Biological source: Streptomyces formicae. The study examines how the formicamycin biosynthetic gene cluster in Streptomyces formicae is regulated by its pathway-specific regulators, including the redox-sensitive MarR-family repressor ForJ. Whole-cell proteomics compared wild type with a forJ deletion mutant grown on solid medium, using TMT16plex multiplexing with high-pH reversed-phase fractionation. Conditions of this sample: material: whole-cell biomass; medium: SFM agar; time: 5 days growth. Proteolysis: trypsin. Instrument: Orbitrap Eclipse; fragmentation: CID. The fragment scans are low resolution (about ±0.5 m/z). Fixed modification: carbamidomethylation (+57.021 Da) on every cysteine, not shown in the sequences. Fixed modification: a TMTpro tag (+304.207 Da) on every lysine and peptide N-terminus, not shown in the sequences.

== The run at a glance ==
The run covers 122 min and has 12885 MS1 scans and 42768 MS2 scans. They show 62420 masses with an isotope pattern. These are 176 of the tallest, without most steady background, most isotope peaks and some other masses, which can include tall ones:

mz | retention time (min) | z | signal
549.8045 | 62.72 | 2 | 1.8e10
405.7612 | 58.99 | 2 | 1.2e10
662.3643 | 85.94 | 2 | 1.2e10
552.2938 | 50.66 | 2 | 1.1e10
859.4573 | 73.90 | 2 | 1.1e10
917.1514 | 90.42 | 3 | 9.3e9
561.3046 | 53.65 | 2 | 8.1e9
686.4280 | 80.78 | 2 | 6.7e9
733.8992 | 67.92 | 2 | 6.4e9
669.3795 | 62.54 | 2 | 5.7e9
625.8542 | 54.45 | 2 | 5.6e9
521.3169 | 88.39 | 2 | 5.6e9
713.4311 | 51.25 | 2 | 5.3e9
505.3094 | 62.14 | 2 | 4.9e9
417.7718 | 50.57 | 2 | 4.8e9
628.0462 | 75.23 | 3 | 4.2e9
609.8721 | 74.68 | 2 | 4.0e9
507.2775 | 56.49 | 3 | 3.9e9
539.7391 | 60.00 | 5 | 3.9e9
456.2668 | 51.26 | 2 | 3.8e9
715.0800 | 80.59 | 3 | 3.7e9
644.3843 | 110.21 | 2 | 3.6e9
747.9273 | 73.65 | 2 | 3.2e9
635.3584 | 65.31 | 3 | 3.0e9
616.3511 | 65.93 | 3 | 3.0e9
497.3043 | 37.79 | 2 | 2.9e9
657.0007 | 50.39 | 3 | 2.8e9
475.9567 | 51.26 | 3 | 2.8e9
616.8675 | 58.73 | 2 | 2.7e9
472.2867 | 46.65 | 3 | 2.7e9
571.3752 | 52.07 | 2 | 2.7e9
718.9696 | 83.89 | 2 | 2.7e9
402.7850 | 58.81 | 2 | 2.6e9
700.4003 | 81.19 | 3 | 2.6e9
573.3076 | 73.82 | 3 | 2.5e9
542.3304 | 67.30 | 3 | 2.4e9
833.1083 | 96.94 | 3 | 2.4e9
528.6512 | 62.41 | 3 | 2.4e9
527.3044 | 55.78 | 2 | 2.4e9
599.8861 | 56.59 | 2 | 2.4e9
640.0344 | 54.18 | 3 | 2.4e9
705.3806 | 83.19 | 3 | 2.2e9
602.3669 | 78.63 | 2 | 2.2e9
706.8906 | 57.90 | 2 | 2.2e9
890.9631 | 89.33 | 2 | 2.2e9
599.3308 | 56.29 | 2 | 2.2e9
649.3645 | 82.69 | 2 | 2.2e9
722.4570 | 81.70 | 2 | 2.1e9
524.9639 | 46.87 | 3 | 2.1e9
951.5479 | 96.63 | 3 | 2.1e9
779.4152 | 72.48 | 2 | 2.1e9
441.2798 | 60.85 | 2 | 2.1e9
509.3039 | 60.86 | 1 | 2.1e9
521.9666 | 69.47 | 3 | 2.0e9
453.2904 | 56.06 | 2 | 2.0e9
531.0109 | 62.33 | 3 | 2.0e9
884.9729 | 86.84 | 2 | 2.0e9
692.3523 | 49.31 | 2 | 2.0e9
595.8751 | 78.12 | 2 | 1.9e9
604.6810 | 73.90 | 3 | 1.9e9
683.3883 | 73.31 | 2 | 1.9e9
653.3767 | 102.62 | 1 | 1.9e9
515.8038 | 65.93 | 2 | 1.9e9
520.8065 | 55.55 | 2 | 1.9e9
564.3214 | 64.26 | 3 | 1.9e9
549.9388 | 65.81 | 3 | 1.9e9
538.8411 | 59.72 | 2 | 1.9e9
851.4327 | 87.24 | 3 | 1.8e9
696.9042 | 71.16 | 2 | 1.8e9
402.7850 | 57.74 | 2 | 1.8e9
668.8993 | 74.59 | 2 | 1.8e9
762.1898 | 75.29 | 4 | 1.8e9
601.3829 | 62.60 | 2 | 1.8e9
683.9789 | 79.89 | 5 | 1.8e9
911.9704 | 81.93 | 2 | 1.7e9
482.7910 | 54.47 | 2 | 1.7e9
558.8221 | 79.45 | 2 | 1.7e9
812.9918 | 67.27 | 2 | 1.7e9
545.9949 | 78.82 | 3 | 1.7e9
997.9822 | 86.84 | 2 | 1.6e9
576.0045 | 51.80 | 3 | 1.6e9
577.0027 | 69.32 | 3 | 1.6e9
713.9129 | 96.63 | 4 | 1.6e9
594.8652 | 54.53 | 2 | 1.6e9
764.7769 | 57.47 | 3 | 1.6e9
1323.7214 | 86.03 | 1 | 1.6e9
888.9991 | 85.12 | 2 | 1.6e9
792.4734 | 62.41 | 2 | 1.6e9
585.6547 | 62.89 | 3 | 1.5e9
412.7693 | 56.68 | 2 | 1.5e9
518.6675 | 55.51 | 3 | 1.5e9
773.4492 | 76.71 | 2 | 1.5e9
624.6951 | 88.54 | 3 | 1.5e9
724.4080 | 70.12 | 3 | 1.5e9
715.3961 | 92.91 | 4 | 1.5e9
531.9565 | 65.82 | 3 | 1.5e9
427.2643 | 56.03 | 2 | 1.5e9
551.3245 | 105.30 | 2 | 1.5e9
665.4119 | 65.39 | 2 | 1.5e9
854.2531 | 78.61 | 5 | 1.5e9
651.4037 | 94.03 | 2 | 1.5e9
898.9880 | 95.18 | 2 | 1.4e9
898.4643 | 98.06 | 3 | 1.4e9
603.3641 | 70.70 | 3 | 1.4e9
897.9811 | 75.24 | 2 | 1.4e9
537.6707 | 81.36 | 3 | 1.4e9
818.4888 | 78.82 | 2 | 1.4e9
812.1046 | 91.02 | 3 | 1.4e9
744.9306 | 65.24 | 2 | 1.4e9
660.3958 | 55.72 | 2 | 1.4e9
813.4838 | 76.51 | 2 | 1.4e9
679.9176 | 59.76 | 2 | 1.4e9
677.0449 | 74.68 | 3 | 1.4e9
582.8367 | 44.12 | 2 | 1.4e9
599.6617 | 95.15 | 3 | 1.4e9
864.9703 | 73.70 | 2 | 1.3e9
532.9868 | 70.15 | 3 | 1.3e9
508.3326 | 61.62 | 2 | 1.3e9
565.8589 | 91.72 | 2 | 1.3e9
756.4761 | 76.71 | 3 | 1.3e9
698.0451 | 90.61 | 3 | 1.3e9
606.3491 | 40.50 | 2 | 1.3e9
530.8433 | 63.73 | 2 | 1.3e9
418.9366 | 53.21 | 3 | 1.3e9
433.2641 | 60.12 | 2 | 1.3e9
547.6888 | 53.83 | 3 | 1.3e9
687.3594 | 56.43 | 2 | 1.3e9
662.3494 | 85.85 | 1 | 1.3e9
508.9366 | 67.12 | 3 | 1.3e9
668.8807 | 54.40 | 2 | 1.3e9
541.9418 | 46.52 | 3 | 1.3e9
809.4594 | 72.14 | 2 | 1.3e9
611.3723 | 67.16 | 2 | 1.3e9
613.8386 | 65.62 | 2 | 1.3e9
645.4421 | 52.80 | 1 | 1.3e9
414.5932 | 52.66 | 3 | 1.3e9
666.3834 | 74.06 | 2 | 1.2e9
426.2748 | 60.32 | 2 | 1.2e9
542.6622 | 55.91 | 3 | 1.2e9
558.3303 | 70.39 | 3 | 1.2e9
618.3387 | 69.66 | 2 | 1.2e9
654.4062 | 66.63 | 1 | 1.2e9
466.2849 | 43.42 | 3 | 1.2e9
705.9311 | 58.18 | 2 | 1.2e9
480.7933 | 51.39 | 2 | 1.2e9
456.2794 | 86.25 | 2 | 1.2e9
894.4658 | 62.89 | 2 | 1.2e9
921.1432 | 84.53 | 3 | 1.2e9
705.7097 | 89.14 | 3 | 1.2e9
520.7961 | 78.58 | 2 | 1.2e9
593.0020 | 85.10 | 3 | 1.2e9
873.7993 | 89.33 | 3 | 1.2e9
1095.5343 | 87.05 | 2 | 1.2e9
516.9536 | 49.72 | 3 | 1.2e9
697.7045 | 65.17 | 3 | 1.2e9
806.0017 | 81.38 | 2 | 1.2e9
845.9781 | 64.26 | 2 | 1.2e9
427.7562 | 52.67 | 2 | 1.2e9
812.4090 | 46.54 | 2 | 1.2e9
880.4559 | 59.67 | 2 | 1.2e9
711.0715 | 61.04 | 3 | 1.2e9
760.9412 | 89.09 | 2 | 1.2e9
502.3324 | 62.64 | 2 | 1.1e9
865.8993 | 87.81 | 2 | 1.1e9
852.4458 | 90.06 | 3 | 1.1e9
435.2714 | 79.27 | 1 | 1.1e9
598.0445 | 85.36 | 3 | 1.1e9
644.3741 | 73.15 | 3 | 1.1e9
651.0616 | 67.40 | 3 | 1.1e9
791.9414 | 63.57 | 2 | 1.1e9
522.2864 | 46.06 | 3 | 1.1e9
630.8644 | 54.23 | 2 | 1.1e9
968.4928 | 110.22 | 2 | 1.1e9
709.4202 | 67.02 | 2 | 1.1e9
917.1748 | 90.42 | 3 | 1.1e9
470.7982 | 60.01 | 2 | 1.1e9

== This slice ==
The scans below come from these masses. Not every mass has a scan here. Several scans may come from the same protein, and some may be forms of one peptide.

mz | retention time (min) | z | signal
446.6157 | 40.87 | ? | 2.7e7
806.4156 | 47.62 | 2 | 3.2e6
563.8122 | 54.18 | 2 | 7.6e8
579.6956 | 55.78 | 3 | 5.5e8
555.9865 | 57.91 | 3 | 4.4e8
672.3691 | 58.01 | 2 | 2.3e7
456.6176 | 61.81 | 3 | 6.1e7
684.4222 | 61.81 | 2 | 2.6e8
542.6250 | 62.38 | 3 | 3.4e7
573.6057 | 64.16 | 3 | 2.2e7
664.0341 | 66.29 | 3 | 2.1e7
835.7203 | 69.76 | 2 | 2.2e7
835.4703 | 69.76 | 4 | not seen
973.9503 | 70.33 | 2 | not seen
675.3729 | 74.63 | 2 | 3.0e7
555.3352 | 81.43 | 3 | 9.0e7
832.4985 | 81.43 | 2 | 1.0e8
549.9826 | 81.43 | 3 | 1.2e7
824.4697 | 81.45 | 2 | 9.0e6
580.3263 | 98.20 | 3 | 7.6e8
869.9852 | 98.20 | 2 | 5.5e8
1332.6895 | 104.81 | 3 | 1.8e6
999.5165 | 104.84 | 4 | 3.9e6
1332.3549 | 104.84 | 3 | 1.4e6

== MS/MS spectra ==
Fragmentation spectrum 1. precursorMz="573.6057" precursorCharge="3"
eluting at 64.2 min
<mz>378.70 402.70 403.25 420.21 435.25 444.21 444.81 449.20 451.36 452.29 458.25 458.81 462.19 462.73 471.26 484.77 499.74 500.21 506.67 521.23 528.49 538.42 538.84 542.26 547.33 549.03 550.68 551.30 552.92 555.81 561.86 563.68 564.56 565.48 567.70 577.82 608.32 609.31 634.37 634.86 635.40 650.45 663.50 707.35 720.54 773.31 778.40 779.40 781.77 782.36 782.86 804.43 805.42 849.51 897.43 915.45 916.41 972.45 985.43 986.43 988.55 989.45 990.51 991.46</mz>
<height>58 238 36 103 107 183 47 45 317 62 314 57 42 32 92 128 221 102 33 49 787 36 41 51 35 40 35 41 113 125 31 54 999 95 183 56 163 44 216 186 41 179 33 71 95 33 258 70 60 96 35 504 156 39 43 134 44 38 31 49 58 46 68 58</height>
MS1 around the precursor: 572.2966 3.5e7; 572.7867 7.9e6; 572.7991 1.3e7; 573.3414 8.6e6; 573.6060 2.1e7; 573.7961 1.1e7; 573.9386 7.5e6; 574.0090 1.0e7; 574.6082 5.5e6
Rank 1: N(deam)GWDHPVSWCR (firm)
Protein: Cytochrome (KY5_7053c, A0A291QK38)
Marked peaks:
- y6++, 402.70
- b1, 420.21
- b5++, 458.25
- y7++, 471.26
- y3, 521.23
- y8++, 528.49
- prec-H2O+++, 567.70
- y4, 608.32
- y4 M+1, 609.31
- y10++, 650.45
- b3, 663.50
- y5, 707.35
- b4, 778.40
- b4 M+1, 779.40
- y6, 804.43
- y6 M+1, 805.42
- b5-H2O, 897.43
- b5, 915.45
- b5 M+1, 916.41

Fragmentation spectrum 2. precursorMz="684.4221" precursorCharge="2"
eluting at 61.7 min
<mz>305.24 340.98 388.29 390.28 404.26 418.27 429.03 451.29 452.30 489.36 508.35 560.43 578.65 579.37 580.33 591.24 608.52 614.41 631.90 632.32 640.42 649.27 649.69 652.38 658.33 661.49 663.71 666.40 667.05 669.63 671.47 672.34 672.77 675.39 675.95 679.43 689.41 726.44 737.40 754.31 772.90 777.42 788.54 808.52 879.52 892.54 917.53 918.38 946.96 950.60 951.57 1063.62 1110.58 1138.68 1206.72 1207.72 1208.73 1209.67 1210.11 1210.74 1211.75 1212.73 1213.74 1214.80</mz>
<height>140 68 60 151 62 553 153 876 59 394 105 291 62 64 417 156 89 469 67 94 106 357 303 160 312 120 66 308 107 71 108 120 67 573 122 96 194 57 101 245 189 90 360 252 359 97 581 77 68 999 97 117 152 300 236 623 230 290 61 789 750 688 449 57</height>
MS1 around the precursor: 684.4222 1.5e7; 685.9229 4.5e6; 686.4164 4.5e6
Rank 1: LAAEVEK (firm)
Protein: KanY protein (KY5_6795, A0A291QK33)
Marked peaks:
- a1, 390.28
- b1, 418.27
- y1, 451.29
- y1 M+1, 452.30
- b2, 489.36
- b3, 560.43
- y2, 580.33
- y3-H2O or a4, 661.49
- b4-H2O, 671.47
- prec-H2O++, 675.39
- y3, 679.43
- b4, 689.41
- b5, 788.54
- y4, 808.52
- y5, 879.52
- b6, 917.53
- b6 M+1, 918.38
- y6, 950.60
- y6 M+1, 951.57

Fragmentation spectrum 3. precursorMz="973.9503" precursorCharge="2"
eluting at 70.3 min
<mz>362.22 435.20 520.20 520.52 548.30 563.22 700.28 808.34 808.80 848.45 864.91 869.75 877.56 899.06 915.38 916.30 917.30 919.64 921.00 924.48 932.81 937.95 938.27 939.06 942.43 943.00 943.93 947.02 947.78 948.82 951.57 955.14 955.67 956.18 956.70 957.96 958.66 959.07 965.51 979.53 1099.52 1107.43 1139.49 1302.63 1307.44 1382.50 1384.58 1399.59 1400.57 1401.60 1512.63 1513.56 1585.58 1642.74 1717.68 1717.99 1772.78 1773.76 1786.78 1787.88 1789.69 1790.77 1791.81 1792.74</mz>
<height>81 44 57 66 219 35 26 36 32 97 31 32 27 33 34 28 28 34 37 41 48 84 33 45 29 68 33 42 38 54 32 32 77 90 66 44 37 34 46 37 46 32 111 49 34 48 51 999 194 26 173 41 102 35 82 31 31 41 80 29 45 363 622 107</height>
Rank 1: GWPYCMGNNQPYR (firm)
Protein: Cytochrome (KY5_7053c, A0A291QK38)
Marked peaks:
- b1, 362.22
- y3, 435.20
- b2, 548.30
- y4, 563.22
- y11++, 700.28
- b4, 808.34
- y7, 848.45
- y8, 979.53
- b6, 1099.52
- y9, 1139.49
- y10, 1302.63
- y11-NH3, 1382.50
- b9, 1384.58
- y11, 1399.59
- y11 M+1, 1400.57
- b10, 1512.63
- b10 M+1, 1513.56
- y12, 1585.58
- b12, 1772.78
- b12 M+1, 1773.76

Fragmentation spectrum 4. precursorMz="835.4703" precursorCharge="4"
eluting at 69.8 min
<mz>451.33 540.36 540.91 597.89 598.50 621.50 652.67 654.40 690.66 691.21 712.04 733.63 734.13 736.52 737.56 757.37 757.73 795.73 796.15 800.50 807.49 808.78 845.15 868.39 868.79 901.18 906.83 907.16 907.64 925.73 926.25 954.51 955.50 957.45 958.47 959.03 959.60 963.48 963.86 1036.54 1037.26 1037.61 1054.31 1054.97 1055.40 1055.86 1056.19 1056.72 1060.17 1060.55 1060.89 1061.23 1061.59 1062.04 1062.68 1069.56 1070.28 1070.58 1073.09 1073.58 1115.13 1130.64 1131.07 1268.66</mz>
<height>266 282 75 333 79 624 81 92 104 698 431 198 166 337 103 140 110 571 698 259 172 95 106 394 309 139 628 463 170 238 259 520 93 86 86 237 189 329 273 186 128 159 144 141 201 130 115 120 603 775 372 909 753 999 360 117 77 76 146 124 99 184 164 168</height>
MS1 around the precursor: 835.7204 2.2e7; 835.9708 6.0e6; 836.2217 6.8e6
Rank 1: KQVDDLDTKDQADFADGLK (firm)
Protein: Small secreted protein (KY5_4363, A0A291QCF2)
Marked peaks:
- y1, 451.33
- b4++, 540.36
- b5++, 597.89
- y3, 621.50
- b6++, 654.40
- b10+++, 691.21
- b7++, 712.04
- b11+++, 734.13
- y4, 736.52
- b12+++, 757.73
- b13+++, 796.15
- y5, 807.49
- b14+++, 845.15
- y18+++, 868.39
- b15+++, 868.79
- b16+++, 907.16
- y6, 954.51
- y6 M+1, 955.50
- y12++, 959.03
- b18+++, 963.86
- b10++, 1036.54
- y7, 1069.56
- y14++, 1073.09
- y15++, 1130.64
- y9, 1268.66

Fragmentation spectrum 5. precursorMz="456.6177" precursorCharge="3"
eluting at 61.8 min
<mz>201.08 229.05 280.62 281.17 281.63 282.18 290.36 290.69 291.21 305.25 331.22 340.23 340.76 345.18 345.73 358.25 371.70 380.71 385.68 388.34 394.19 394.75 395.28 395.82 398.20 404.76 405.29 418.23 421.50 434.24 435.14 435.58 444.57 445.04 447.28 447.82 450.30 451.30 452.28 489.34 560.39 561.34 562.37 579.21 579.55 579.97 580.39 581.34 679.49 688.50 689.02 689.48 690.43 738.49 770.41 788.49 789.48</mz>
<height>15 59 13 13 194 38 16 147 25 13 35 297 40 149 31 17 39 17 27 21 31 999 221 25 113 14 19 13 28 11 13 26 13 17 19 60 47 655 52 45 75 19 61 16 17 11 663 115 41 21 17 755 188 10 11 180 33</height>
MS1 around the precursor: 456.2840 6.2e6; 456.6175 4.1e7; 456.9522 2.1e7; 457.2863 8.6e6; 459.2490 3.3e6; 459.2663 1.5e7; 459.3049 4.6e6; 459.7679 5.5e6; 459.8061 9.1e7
Same neutral mass as scan 2, at another charge and at about the same time. Shared peaks include that scan's b2, b3, b4, b5, y1, y2 and y3.
Rank 1: LAAEVEK (firm)
Protein: KanY protein (KY5_6795, A0A291QK33)
Marked peaks:
- y2++, 290.69
- y3++, 340.23
- b4++, 345.18
- b5++, 394.75
- y1, 451.30
- y1 M+1, 452.28
- b2, 489.34
- b3, 560.39
- b3 M+1, 561.34
- y2-H2O, 562.37
- y2, 580.39
- y2 M+1, 581.34
- y3, 679.49
- b4, 689.48
- b4 M+1, 690.43
- b5, 788.49
- b5 M+1, 789.48

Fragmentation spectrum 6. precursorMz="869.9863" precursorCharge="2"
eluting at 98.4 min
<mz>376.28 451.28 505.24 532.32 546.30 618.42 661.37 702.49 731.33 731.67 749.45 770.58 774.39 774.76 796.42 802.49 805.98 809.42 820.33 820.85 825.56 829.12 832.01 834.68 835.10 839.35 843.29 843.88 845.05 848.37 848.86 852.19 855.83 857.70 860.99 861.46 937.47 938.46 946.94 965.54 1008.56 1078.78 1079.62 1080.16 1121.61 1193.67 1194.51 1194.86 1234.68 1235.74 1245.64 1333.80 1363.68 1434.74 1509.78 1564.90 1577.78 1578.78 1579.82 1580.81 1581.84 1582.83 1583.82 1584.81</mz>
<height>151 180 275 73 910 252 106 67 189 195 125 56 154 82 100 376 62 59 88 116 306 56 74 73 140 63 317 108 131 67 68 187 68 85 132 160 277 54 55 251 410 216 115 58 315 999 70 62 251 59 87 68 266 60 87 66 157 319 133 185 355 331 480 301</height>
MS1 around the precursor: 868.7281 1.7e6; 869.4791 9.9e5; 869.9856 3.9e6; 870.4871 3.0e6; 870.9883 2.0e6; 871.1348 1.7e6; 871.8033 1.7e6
Rank 1: AELLAYLDSAVNR (firm)
Protein: Glycoside hydrolase (KY5_1385c, A0A291Q4G2)
Marked peaks:
- b1, 376.28
- b2, 505.24
- y5, 546.30
- b3, 618.42
- y6, 661.37
- b4, 731.33
- y7, 774.39
- b5, 802.49
- prec-H2O++, 860.99
- y8, 937.47
- y8 M+1, 938.46
- b6, 965.54
- y9, 1008.56
- b7, 1078.78
- b7 M+1, 1079.62
- y10, 1121.61
- b8, 1193.67
- b8 M+1, 1194.51
- y11, 1234.68
- y11 M+1, 1235.74
- b10-H2O, 1333.80
- y12, 1363.68
- b12, 1564.90

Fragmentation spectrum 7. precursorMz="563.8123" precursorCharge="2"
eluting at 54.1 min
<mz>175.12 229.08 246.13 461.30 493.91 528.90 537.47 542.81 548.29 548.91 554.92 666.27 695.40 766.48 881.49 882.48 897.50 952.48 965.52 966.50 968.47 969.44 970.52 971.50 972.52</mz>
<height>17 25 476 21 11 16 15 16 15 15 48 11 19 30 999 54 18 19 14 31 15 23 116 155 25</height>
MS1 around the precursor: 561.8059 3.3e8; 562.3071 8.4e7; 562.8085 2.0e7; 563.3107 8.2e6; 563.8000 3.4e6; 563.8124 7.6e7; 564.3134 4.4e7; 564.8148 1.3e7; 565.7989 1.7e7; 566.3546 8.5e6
Rank 1: GVSFADAR (firm)
Protein: Cytochrome (KY5_7053c, A0A291QK38)
Marked peaks:
- y1, 175.12
- y2-NH3, 229.08
- y2, 246.13
- b2, 461.30
- b3, 548.29
- prec-H2O++, 554.92
- b4, 695.40
- b5, 766.48
- b6, 881.49
- b6 M+1, 882.48
- b7, 952.48

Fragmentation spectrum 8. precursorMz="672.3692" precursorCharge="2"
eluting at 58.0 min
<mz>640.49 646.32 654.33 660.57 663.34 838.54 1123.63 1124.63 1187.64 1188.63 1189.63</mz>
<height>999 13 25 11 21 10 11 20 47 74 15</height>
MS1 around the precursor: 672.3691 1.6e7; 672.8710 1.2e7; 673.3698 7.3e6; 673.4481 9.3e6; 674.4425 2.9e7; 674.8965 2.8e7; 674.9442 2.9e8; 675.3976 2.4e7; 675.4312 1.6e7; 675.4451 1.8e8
Rank 1: GEIYVM(ox)GVR (tentative)
Protein: Cytochrome (KY5_7053c, A0A291QK38), if the peptide is right
Marked peaks:
- prec-H2O++, 663.34

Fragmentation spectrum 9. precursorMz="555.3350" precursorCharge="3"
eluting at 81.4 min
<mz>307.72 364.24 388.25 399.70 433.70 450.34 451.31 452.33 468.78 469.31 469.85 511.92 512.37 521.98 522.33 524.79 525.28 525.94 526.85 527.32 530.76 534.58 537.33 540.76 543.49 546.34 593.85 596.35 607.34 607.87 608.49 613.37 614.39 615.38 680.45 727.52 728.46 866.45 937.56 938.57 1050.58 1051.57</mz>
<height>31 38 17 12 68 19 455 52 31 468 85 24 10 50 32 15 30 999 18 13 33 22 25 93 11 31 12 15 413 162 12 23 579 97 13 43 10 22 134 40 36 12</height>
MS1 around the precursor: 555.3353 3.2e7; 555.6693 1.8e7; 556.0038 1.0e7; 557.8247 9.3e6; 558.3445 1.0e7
Rank 1: LYVGEALYK (firm)
Protein: Glycoside hydrolase (KY5_1385c, A0A291Q4G2)
Marked peaks:
- y2++, 307.72
- y3++, 364.24
- b5++, 433.70
- y1, 451.31
- y1 M+1, 452.33
- b6++, 469.31
- b7++, 525.94
- b8++, 607.34
- y2, 614.39
- y2 M+1, 615.38
- b3, 680.45
- y3, 727.52
- y3 M+1, 728.46
- b5, 866.45
- b6, 937.56
- b6 M+1, 938.57
- b7, 1050.58
- b7 M+1, 1051.57

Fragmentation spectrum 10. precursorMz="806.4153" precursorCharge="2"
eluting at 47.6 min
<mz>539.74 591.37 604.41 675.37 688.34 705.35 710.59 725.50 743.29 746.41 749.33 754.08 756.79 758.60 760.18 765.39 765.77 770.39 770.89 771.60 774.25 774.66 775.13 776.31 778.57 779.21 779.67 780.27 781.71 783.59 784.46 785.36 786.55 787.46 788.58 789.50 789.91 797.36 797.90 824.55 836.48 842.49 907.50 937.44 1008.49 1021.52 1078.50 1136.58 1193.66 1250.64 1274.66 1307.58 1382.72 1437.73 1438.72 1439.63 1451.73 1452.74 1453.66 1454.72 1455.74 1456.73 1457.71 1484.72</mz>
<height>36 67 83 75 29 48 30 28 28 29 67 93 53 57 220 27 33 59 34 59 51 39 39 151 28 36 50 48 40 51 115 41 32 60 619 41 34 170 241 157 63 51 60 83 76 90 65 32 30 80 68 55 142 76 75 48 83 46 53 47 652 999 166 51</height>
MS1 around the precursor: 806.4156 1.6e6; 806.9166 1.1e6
Rank 1: GGGQATMNGPVYR (firm)
Protein: Cytochrome (KY5_7053c, A0A291QK38)
Marked peaks:
- y5, 591.37
- b4, 604.41
- b5, 675.37
- y6-NH3, 688.34
- y6, 705.35
- b6, 776.31
- prec-H2O++, 797.36
- y7, 836.48
- b7, 907.50
- y8, 937.44
- y9, 1008.49
- b8, 1021.52
- b9, 1078.50
- y10, 1136.58
- y11, 1193.66
- y12, 1250.64
- b11, 1274.66
- b12, 1437.73
- b12 M+1, 1438.72

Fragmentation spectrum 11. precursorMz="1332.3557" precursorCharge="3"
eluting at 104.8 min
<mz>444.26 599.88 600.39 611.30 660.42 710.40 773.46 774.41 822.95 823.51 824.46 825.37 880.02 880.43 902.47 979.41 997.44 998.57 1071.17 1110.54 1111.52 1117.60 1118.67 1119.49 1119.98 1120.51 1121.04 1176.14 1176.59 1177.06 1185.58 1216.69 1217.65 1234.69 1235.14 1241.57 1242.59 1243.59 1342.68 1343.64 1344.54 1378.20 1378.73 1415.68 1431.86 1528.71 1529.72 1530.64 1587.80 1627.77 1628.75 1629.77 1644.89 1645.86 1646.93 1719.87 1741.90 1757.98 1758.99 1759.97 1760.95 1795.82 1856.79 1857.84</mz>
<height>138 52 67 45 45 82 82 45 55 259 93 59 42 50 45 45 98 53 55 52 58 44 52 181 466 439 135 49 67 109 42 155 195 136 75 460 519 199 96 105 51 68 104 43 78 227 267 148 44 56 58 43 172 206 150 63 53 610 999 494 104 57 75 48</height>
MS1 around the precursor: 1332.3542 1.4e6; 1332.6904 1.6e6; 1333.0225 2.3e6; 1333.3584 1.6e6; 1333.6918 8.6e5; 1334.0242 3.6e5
Rank 1: GNLALENTVLTDVLPEGVDLVDATPTGYTYDPATR (good)
Protein: Viral protein TPX (KY5_3329c, A0A291QA24)
Marked peaks:
- y4, 444.26
- b4, 660.42
- b5, 773.46
- b5 M+1, 774.41
- y7, 823.51
- y7 M+1, 824.46
- b6, 902.47
- y19-H2O++, 997.44
- y21-H2O++, 1110.54
- b8, 1117.60
- y21++, 1119.98
- b9, 1216.69
- y11, 1241.57
- y12, 1342.68
- b24++, 1378.20
- y14, 1528.71
- y14 M+1, 1529.72
- y15, 1627.77
- y15 M+1, 1628.75
- b13, 1644.89
- b13 M+1, 1645.86
- b14, 1757.98

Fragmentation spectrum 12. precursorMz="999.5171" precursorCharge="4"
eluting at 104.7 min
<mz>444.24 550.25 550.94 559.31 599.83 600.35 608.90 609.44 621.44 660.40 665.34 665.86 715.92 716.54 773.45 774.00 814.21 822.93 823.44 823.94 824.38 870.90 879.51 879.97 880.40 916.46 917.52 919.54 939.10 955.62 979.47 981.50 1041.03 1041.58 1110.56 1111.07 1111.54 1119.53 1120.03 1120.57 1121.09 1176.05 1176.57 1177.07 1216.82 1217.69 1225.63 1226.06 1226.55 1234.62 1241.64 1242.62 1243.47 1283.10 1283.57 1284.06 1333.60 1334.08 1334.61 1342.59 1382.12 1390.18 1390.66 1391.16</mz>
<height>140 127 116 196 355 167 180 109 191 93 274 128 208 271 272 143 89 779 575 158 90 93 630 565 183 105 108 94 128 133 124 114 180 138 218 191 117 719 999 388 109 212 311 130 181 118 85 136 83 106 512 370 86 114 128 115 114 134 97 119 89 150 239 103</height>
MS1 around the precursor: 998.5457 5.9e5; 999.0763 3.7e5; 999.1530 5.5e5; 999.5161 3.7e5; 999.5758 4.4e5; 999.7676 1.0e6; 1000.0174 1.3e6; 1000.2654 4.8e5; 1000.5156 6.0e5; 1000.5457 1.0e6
The same neutral mass as scan 11, in a different charge state and at about the same time. Shared peaks include that scan's b4, b5, y4, y7, y11, y12 and y21++.
Rank 1: GNLALENTVLTDVLPEGVDLVDATPTGYTYDPATR (good)
Protein: Viral protein TPX (KY5_3329c, A0A291QA24)
Marked peaks:
- y4, 444.24
- y5, 559.31
- y11++, 621.44
- b4, 660.40
- b5, 773.45
- y7, 823.44
- b14++, 879.51
- y21++, 1120.03
- y22++, 1176.57
- b9 or y23-H2O++, 1216.82
- y23++, 1225.63
- y11, 1241.64
- y11 M+1, 1242.62
- y25++, 1333.60
- y12, 1342.59
- y26++, 1390.18

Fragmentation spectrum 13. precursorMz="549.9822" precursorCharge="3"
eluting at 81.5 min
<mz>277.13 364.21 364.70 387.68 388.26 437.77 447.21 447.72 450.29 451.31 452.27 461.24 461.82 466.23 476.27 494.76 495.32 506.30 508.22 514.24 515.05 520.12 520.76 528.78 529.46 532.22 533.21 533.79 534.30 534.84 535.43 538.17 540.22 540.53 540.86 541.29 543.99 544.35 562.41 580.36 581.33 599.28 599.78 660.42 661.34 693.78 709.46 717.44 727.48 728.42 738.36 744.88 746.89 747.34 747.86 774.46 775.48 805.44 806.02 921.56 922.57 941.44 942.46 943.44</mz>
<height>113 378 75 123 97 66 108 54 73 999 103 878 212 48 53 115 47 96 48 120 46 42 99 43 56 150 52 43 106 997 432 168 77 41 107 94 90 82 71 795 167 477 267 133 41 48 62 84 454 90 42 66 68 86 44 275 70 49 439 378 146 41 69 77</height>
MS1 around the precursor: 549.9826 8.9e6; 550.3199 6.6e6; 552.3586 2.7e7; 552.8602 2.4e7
Rank 1: GAGGIGGFFEK (firm)
Protein: KanY protein (KY5_6795, A0A291QK33)
Marked peaks:
- y3++, 364.21
- b7++, 387.68
- y4++, 437.77
- y1, 451.31
- y1 M+1, 452.27
- b8++, 461.24
- y5++, 466.23
- y6++, 494.76
- b9++, 534.84
- prec-H2O+++, 543.99
- y2-H2O, 562.41
- y2, 580.36
- y2 M+1, 581.33
- b10++, 599.28
- b5, 660.42
- b5 M+1, 661.34
- y3-H2O, 709.46
- b6, 717.44
- y3, 727.48
- y3 M+1, 728.42
- b7, 774.46
- b7 M+1, 775.48
- b8, 921.56
- b8 M+1, 922.57

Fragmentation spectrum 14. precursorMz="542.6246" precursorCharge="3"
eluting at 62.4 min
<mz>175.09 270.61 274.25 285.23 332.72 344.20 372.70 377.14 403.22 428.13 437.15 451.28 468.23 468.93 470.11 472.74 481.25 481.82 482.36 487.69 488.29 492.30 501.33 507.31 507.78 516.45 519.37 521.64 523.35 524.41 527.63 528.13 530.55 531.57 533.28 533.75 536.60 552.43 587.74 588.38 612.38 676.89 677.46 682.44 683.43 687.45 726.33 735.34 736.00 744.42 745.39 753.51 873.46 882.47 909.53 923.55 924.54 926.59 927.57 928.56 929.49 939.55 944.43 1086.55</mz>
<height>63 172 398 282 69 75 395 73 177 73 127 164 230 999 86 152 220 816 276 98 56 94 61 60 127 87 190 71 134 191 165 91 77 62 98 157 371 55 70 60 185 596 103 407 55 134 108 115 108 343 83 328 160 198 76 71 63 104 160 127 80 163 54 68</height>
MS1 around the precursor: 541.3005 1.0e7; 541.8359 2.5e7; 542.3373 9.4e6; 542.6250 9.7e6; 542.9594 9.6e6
Rank 1: LTYAEGFHEVR (firm)
Protein: Glycoside hydrolase (KY5_1385c, A0A291Q4G2)
Marked peaks:
- y1, 175.09
- y2, 274.25
- y5++, 344.20
- y6++, 372.70
- y3, 403.22
- y7++, 437.15
- y8++, 472.74
- b2-H2O, 501.33
- b2, 519.37
- y4-NH3, 523.35
- prec-H2O+++, 536.60
- b8++, 612.38
- b9++, 676.89
- b3, 682.44
- b3 M+1, 683.43
- y5, 687.45
- y6, 744.42
- y6 M+1, 745.39
- b4, 753.51
- y7, 873.46
- b5, 882.47
- b6, 939.55
- y8, 944.43
- b7, 1086.55

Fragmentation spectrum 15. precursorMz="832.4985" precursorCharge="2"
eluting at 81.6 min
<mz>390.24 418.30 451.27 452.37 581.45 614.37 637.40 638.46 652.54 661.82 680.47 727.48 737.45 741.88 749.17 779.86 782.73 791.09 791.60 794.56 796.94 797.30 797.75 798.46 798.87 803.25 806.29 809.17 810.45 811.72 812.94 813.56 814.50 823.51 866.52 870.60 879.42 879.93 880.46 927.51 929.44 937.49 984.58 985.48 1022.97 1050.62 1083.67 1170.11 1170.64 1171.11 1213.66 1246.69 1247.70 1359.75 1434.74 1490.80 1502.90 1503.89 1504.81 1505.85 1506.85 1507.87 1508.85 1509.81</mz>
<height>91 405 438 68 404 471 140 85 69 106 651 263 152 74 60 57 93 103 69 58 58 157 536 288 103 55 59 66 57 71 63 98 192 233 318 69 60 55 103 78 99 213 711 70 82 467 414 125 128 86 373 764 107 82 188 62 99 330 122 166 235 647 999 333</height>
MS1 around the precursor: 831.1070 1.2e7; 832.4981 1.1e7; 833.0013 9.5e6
Same neutral mass as scan 9, in a different charge state and at about the same time. Shared peaks include scan 9's b3, b5, b6, b7, y1, y2 and y3.
Rank 1: LYVGEALYK (firm)
Protein: Glycoside hydrolase (KY5_1385c, A0A291Q4G2)
Marked peaks:
- a1, 390.24
- b1, 418.30
- y1, 451.27
- y1 M+1, 452.37
- b2, 581.45
- y2, 614.37
- a3, 652.54
- b3, 680.47
- y3, 727.48
- b4, 737.45
- y4, 798.46
- prec-H2O++, 823.51
- b5, 866.52
- y5, 927.51
- b6, 937.49
- y6, 984.58
- y6 M+1, 985.48
- b7, 1050.62
- y7, 1083.67
- b8, 1213.66
- y8, 1246.69
- y8 M+1, 1247.70

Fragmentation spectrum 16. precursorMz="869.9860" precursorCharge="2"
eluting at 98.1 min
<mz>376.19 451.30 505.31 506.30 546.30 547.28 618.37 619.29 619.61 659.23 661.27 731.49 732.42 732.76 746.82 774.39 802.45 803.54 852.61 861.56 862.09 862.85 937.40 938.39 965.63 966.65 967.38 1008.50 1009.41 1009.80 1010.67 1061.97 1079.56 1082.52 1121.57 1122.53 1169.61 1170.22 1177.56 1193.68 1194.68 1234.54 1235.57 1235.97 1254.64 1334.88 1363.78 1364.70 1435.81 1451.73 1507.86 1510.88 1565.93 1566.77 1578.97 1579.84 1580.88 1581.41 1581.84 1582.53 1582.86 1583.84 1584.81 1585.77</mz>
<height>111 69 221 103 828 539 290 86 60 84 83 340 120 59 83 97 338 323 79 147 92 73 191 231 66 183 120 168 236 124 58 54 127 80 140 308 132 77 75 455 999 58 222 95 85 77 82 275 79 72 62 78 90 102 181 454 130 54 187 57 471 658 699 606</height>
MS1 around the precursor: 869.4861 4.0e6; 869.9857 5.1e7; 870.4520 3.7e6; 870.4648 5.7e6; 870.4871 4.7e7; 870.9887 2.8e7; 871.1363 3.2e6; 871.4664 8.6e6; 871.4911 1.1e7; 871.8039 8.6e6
The same precursor as scan 6 and at about the same time. Shared peaks include scan 6's y5, y6, y7, y8, y9, y10, y11 and y12.
Rank 1: AELLAYLDSAVNR (firm)
Protein: Glycoside hydrolase (KY5_1385c, A0A291Q4G2)
Marked peaks:
- b1, 376.19
- b2, 505.31
- y5, 546.30
- b3, 618.37
- b3 M+1, 619.29
- y6, 661.27
- b4, 731.49
- b4 M+1, 732.42
- y7, 774.39
- b5, 802.45
- y8, 937.40
- b6, 965.63
- y9, 1008.50
- y10, 1121.57
- b8, 1193.68
- y11, 1234.54
- y12, 1363.78

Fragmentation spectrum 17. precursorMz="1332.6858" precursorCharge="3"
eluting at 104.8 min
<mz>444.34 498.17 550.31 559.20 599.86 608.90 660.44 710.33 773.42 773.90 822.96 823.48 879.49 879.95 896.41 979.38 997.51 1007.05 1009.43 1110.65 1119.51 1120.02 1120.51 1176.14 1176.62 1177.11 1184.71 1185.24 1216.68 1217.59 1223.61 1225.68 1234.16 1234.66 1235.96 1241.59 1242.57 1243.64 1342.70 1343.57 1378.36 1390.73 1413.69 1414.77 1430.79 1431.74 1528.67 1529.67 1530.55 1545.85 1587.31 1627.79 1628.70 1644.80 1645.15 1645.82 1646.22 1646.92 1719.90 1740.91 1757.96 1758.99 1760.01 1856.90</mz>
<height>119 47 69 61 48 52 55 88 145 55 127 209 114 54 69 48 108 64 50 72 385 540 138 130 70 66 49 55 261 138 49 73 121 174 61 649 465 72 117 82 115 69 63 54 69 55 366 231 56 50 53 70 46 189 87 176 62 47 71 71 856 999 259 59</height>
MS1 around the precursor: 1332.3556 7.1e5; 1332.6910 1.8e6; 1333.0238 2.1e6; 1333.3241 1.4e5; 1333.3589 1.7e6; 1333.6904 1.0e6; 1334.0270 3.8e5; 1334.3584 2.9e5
Rank 1: GNLALENTVLTDVLPEGVDLVDATPTGYTYDPATR picked at isotope +1 (good)
Protein: Viral protein TPX (KY5_3329c, A0A291QA24)
Marked peaks:
- y4, 444.34
- y5, 559.20
- b4, 660.44
- b5, 773.42
- b13++, 822.96
- y7, 823.48
- b14++, 879.49
- y19-H2O++, 997.51
- y21-H2O++, 1110.65
- y21++, 1120.02
- y22++, 1176.14
- b20++, 1184.71
- b9, 1216.68
- b9 M+1, 1217.59
- y11-H2O, 1223.61
- b21++, 1234.66
- y11, 1241.59
- y11 M+1, 1242.57
- y12, 1342.70
- y12 M+1, 1343.57
- y13, 1413.69
- y13 M+1, 1414.77
- b11, 1430.79
- b11 M+1, 1431.74
- y14, 1528.67
- y14 M+1, 1529.67
- b12, 1545.85
- y15, 1627.79
- y15 M+1, 1628.70
- b13, 1644.80
- b14, 1757.96
- b14 M+1, 1758.99

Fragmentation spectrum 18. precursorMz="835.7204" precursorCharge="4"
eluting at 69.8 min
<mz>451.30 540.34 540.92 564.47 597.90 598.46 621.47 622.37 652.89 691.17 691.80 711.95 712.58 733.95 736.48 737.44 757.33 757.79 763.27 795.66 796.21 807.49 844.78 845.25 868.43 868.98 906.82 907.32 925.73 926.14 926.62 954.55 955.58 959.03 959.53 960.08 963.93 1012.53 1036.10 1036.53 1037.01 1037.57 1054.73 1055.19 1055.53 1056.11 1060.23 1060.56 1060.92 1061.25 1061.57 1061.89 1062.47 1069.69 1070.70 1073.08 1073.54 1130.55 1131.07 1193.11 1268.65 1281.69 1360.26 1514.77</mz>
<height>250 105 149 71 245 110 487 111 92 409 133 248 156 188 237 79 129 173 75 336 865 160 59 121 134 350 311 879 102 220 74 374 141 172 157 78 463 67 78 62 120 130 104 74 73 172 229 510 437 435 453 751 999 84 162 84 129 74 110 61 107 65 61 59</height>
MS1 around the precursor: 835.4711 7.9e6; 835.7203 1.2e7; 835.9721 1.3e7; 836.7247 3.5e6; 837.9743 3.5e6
Rank 1: KQVDDLDTKDQADFADGLK picked at isotope +1 (firm)
Protein: Small secreted protein (KY5_4363, A0A291QCF2)
Marked peaks:
- y1, 451.30
- b4++, 540.34
- y2, 564.47
- b5++, 597.90
- y3, 621.47
- y3 M+1, 622.37
- b9+++, 652.89
- b10+++, 691.17
- b7++, 711.95
- b11+++, 733.95
- y4, 736.48
- b12+++, 757.79
- b13+++, 796.21
- y5, 807.49
- b16+++, 906.82
- b17+++, 926.14
- y6, 954.55
- y6 M+1, 955.58
- y12++, 959.03
- b18+++, 963.93
- b10++, 1036.10
- y7, 1069.69
- y14++, 1073.54
- y15++, 1131.07
- b13++, 1193.11
- y9, 1268.65

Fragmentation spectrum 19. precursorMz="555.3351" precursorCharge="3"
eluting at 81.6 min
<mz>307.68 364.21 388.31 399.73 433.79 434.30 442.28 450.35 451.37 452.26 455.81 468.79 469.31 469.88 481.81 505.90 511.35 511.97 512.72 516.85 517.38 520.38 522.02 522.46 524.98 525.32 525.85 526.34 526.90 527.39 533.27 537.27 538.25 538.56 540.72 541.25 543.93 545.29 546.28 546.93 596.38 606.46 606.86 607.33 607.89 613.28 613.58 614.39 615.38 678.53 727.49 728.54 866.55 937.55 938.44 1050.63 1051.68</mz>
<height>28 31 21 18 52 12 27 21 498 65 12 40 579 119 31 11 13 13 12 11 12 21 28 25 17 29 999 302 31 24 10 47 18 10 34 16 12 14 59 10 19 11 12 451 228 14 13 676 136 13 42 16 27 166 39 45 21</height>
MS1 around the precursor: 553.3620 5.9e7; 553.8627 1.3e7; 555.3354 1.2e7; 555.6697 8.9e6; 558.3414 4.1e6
The same precursor as scan 9 and at about the same time. The peaks in common include scan 9's b7, b7++, b8++, y1, y2, y2++, y3 and y3++.
Rank 1: LYVGEALYK (firm)
Protein: Glycoside hydrolase (KY5_1385c, A0A291Q4G2)
Marked peaks:
- y2++, 307.68
- y3++, 364.21
- b5++, 433.79
- y1, 451.37
- y1 M+1, 452.26
- b6++, 469.31
- b7++, 525.85
- b8++, 607.33
- y2, 614.39
- y2 M+1, 615.38
- y3, 727.49
- y3 M+1, 728.54
- b5, 866.55
- b6, 937.55
- b6 M+1, 938.44
- b7, 1050.63
- b7 M+1, 1051.68

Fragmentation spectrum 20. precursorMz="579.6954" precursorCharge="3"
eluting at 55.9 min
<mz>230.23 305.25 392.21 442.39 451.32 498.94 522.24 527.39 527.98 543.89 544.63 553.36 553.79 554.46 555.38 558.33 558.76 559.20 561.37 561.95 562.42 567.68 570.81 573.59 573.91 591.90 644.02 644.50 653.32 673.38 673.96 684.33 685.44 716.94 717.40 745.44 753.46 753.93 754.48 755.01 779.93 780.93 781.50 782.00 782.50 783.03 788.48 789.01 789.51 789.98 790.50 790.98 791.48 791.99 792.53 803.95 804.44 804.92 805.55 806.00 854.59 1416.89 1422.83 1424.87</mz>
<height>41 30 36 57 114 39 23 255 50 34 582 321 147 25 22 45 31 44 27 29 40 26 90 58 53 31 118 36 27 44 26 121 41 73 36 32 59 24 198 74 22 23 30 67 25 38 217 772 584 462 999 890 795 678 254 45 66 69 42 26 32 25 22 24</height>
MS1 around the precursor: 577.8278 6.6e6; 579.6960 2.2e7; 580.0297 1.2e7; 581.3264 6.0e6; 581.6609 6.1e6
Rank 1: SYEGLKK (good)
Protein: Small secreted protein (KY5_4363, A0A291QCF2)
Marked peaks:
- b1, 392.21
- y2++, 442.39
- y1, 451.32
- y3++, 498.94
- y4++ or a2, 527.39
- y5++, 591.90
- b6++, 644.02
- y6++, 673.38
- b3, 684.33
- b3 M+1, 685.44
- b5, 854.59

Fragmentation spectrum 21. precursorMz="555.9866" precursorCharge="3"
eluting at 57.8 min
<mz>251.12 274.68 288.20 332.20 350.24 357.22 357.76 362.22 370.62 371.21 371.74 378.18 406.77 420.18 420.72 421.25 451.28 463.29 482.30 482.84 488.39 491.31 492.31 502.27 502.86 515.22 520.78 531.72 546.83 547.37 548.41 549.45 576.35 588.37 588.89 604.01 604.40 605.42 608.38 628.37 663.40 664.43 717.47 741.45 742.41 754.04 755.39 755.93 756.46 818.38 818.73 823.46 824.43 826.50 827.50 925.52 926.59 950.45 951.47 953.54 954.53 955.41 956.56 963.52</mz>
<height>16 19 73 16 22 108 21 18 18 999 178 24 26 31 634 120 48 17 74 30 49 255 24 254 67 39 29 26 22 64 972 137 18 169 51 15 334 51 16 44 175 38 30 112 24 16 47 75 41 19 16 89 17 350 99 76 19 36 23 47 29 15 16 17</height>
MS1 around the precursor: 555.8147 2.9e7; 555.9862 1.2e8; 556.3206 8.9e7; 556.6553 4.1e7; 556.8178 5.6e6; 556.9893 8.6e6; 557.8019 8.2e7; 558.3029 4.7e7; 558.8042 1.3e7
Rank 1: GEIHVYDPK (firm)
Protein: Cytochrome (KY5_7053c, A0A291QK38)
Marked peaks:
- b4++, 371.21
- b5++, 420.72
- y1, 451.28
- b2, 491.31
- b2 M+1, 492.31
- b6++, 502.27
- y2, 548.41
- y2 M+1, 549.45
- y7++, 588.37
- b3, 604.40
- b3 M+1, 605.42
- y3, 663.40
- y3 M+1, 664.43
- b4, 741.45
- b4 M+1, 742.41
- y4, 826.50
- y4 M+1, 827.50
- y5, 925.52
- y5 M+1, 926.59

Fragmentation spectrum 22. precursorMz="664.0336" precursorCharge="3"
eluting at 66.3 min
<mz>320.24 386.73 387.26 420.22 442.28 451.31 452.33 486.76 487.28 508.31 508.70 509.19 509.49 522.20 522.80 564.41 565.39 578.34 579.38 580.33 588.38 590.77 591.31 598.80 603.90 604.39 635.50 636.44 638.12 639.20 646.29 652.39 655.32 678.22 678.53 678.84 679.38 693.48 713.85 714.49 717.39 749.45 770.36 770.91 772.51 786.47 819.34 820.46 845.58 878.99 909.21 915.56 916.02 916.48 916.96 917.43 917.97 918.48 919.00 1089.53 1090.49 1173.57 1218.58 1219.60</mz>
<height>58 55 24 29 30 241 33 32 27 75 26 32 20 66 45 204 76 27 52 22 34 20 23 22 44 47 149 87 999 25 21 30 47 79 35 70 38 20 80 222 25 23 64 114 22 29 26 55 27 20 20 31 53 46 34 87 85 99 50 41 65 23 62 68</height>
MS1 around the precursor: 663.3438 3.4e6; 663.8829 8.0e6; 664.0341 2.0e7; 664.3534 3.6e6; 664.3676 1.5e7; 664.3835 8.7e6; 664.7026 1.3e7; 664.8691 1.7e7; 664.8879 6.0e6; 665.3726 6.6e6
Rank 1: WSPAVEDEHALK (firm)
Protein: Cys-tRNA(Pro) deacylase YbaK (KY5_5600, A0A291QGD9)
Marked peaks:
- y1, 451.31
- y1 M+1, 452.33
- y2, 564.41
- y2 M+1, 565.39
- b2, 578.34
- y3, 635.50
- b10++, 713.85
- b11++, 770.36
- y4, 772.51
- b5, 845.58
- b7, 1089.53
- b8, 1218.58

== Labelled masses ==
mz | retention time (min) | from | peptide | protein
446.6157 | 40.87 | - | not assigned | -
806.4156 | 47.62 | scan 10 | GGGQATMNGPVYR | Cytochrome (A0A291QK38)
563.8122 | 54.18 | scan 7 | GVSFADAR | Cytochrome (A0A291QK38)
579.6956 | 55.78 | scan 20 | SYEGLKK | Small secreted protein (A0A291QCF2)
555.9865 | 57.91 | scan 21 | GEIHVYDPK | Cytochrome (A0A291QK38)
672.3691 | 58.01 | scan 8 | GEIYVM(ox)GVR (uncertain) | Cytochrome (A0A291QK38), if the peptide is right
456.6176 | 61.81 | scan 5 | LAAEVEK | KanY protein (A0A291QK33)
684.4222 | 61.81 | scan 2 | LAAEVEK | KanY protein (A0A291QK33)
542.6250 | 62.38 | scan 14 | LTYAEGFHEVR | Glycoside hydrolase (A0A291Q4G2)
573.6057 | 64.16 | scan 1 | N(deam)GWDHPVSWCR | Cytochrome (A0A291QK38)
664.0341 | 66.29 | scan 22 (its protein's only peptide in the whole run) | WSPAVEDEHALK | Cys-tRNA(Pro) deacylase YbaK (A0A291QGD9) (rests on one peptide)
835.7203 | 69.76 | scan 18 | KQVDDLDTKDQADFADGLK picked at isotope +1 | Small secreted protein (A0A291QCF2)
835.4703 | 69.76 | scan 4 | KQVDDLDTKDQADFADGLK | Small secreted protein (A0A291QCF2)
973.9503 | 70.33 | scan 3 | GWPYCMGNNQPYR | Cytochrome (A0A291QK38)
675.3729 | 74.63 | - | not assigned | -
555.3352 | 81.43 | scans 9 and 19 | LYVGEALYK | Glycoside hydrolase (A0A291Q4G2)
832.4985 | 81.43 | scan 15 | LYVGEALYK | Glycoside hydrolase (A0A291Q4G2)
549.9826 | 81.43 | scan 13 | GAGGIGGFFEK | KanY protein (A0A291QK33)
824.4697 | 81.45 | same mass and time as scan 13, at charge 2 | GAGGIGGFFEK | KanY protein (A0A291QK33)
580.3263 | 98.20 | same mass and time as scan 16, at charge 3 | AELLAYLDSAVNR | Glycoside hydrolase (A0A291Q4G2)
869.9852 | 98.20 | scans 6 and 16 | AELLAYLDSAVNR | Glycoside hydrolase (A0A291Q4G2)
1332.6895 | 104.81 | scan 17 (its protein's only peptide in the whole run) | GNLALENTVLTDVLPEGVDLVDATPTGYTYDPATR picked at isotope +1 | Viral protein TPX (A0A291QA24) (rests on one peptide)
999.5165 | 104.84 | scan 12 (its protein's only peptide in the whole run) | GNLALENTVLTDVLPEGVDLVDATPTGYTYDPATR | Viral protein TPX (A0A291QA24) (rests on one peptide)
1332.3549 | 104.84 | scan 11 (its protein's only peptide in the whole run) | GNLALENTVLTDVLPEGVDLVDATPTGYTYDPATR | Viral protein TPX (A0A291QA24) (rests on one peptide)

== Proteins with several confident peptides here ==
- Scans 1, 3, 7, 10 and 21: 5 peptides of Cytochrome (KY5_7053c, A0A291QK38). These scans cover residues 190-200, 310-318, 455-462, 564-576 and 651-663 of its 781 residues. Scan 8 may belong here too.
- Scans 2, 5 and 13: 2 peptides of KanY protein (KY5_6795, A0A291QK33). These scans cover residues 113-123 and 141-147 of its 147 residues.
- Scans 4, 18 and 20: 2 peptides of Small secreted protein (KY5_4363, A0A291QCF2). These scans cover residues 124-148 of its 194 residues.
- Scans 6, 9, 14, 15, 16 and 19: 3 peptides of Glycoside hydrolase (KY5_1385c, A0A291Q4G2). These scans cover residues 66-78, 339-347 and 367-377 of its 411 residues.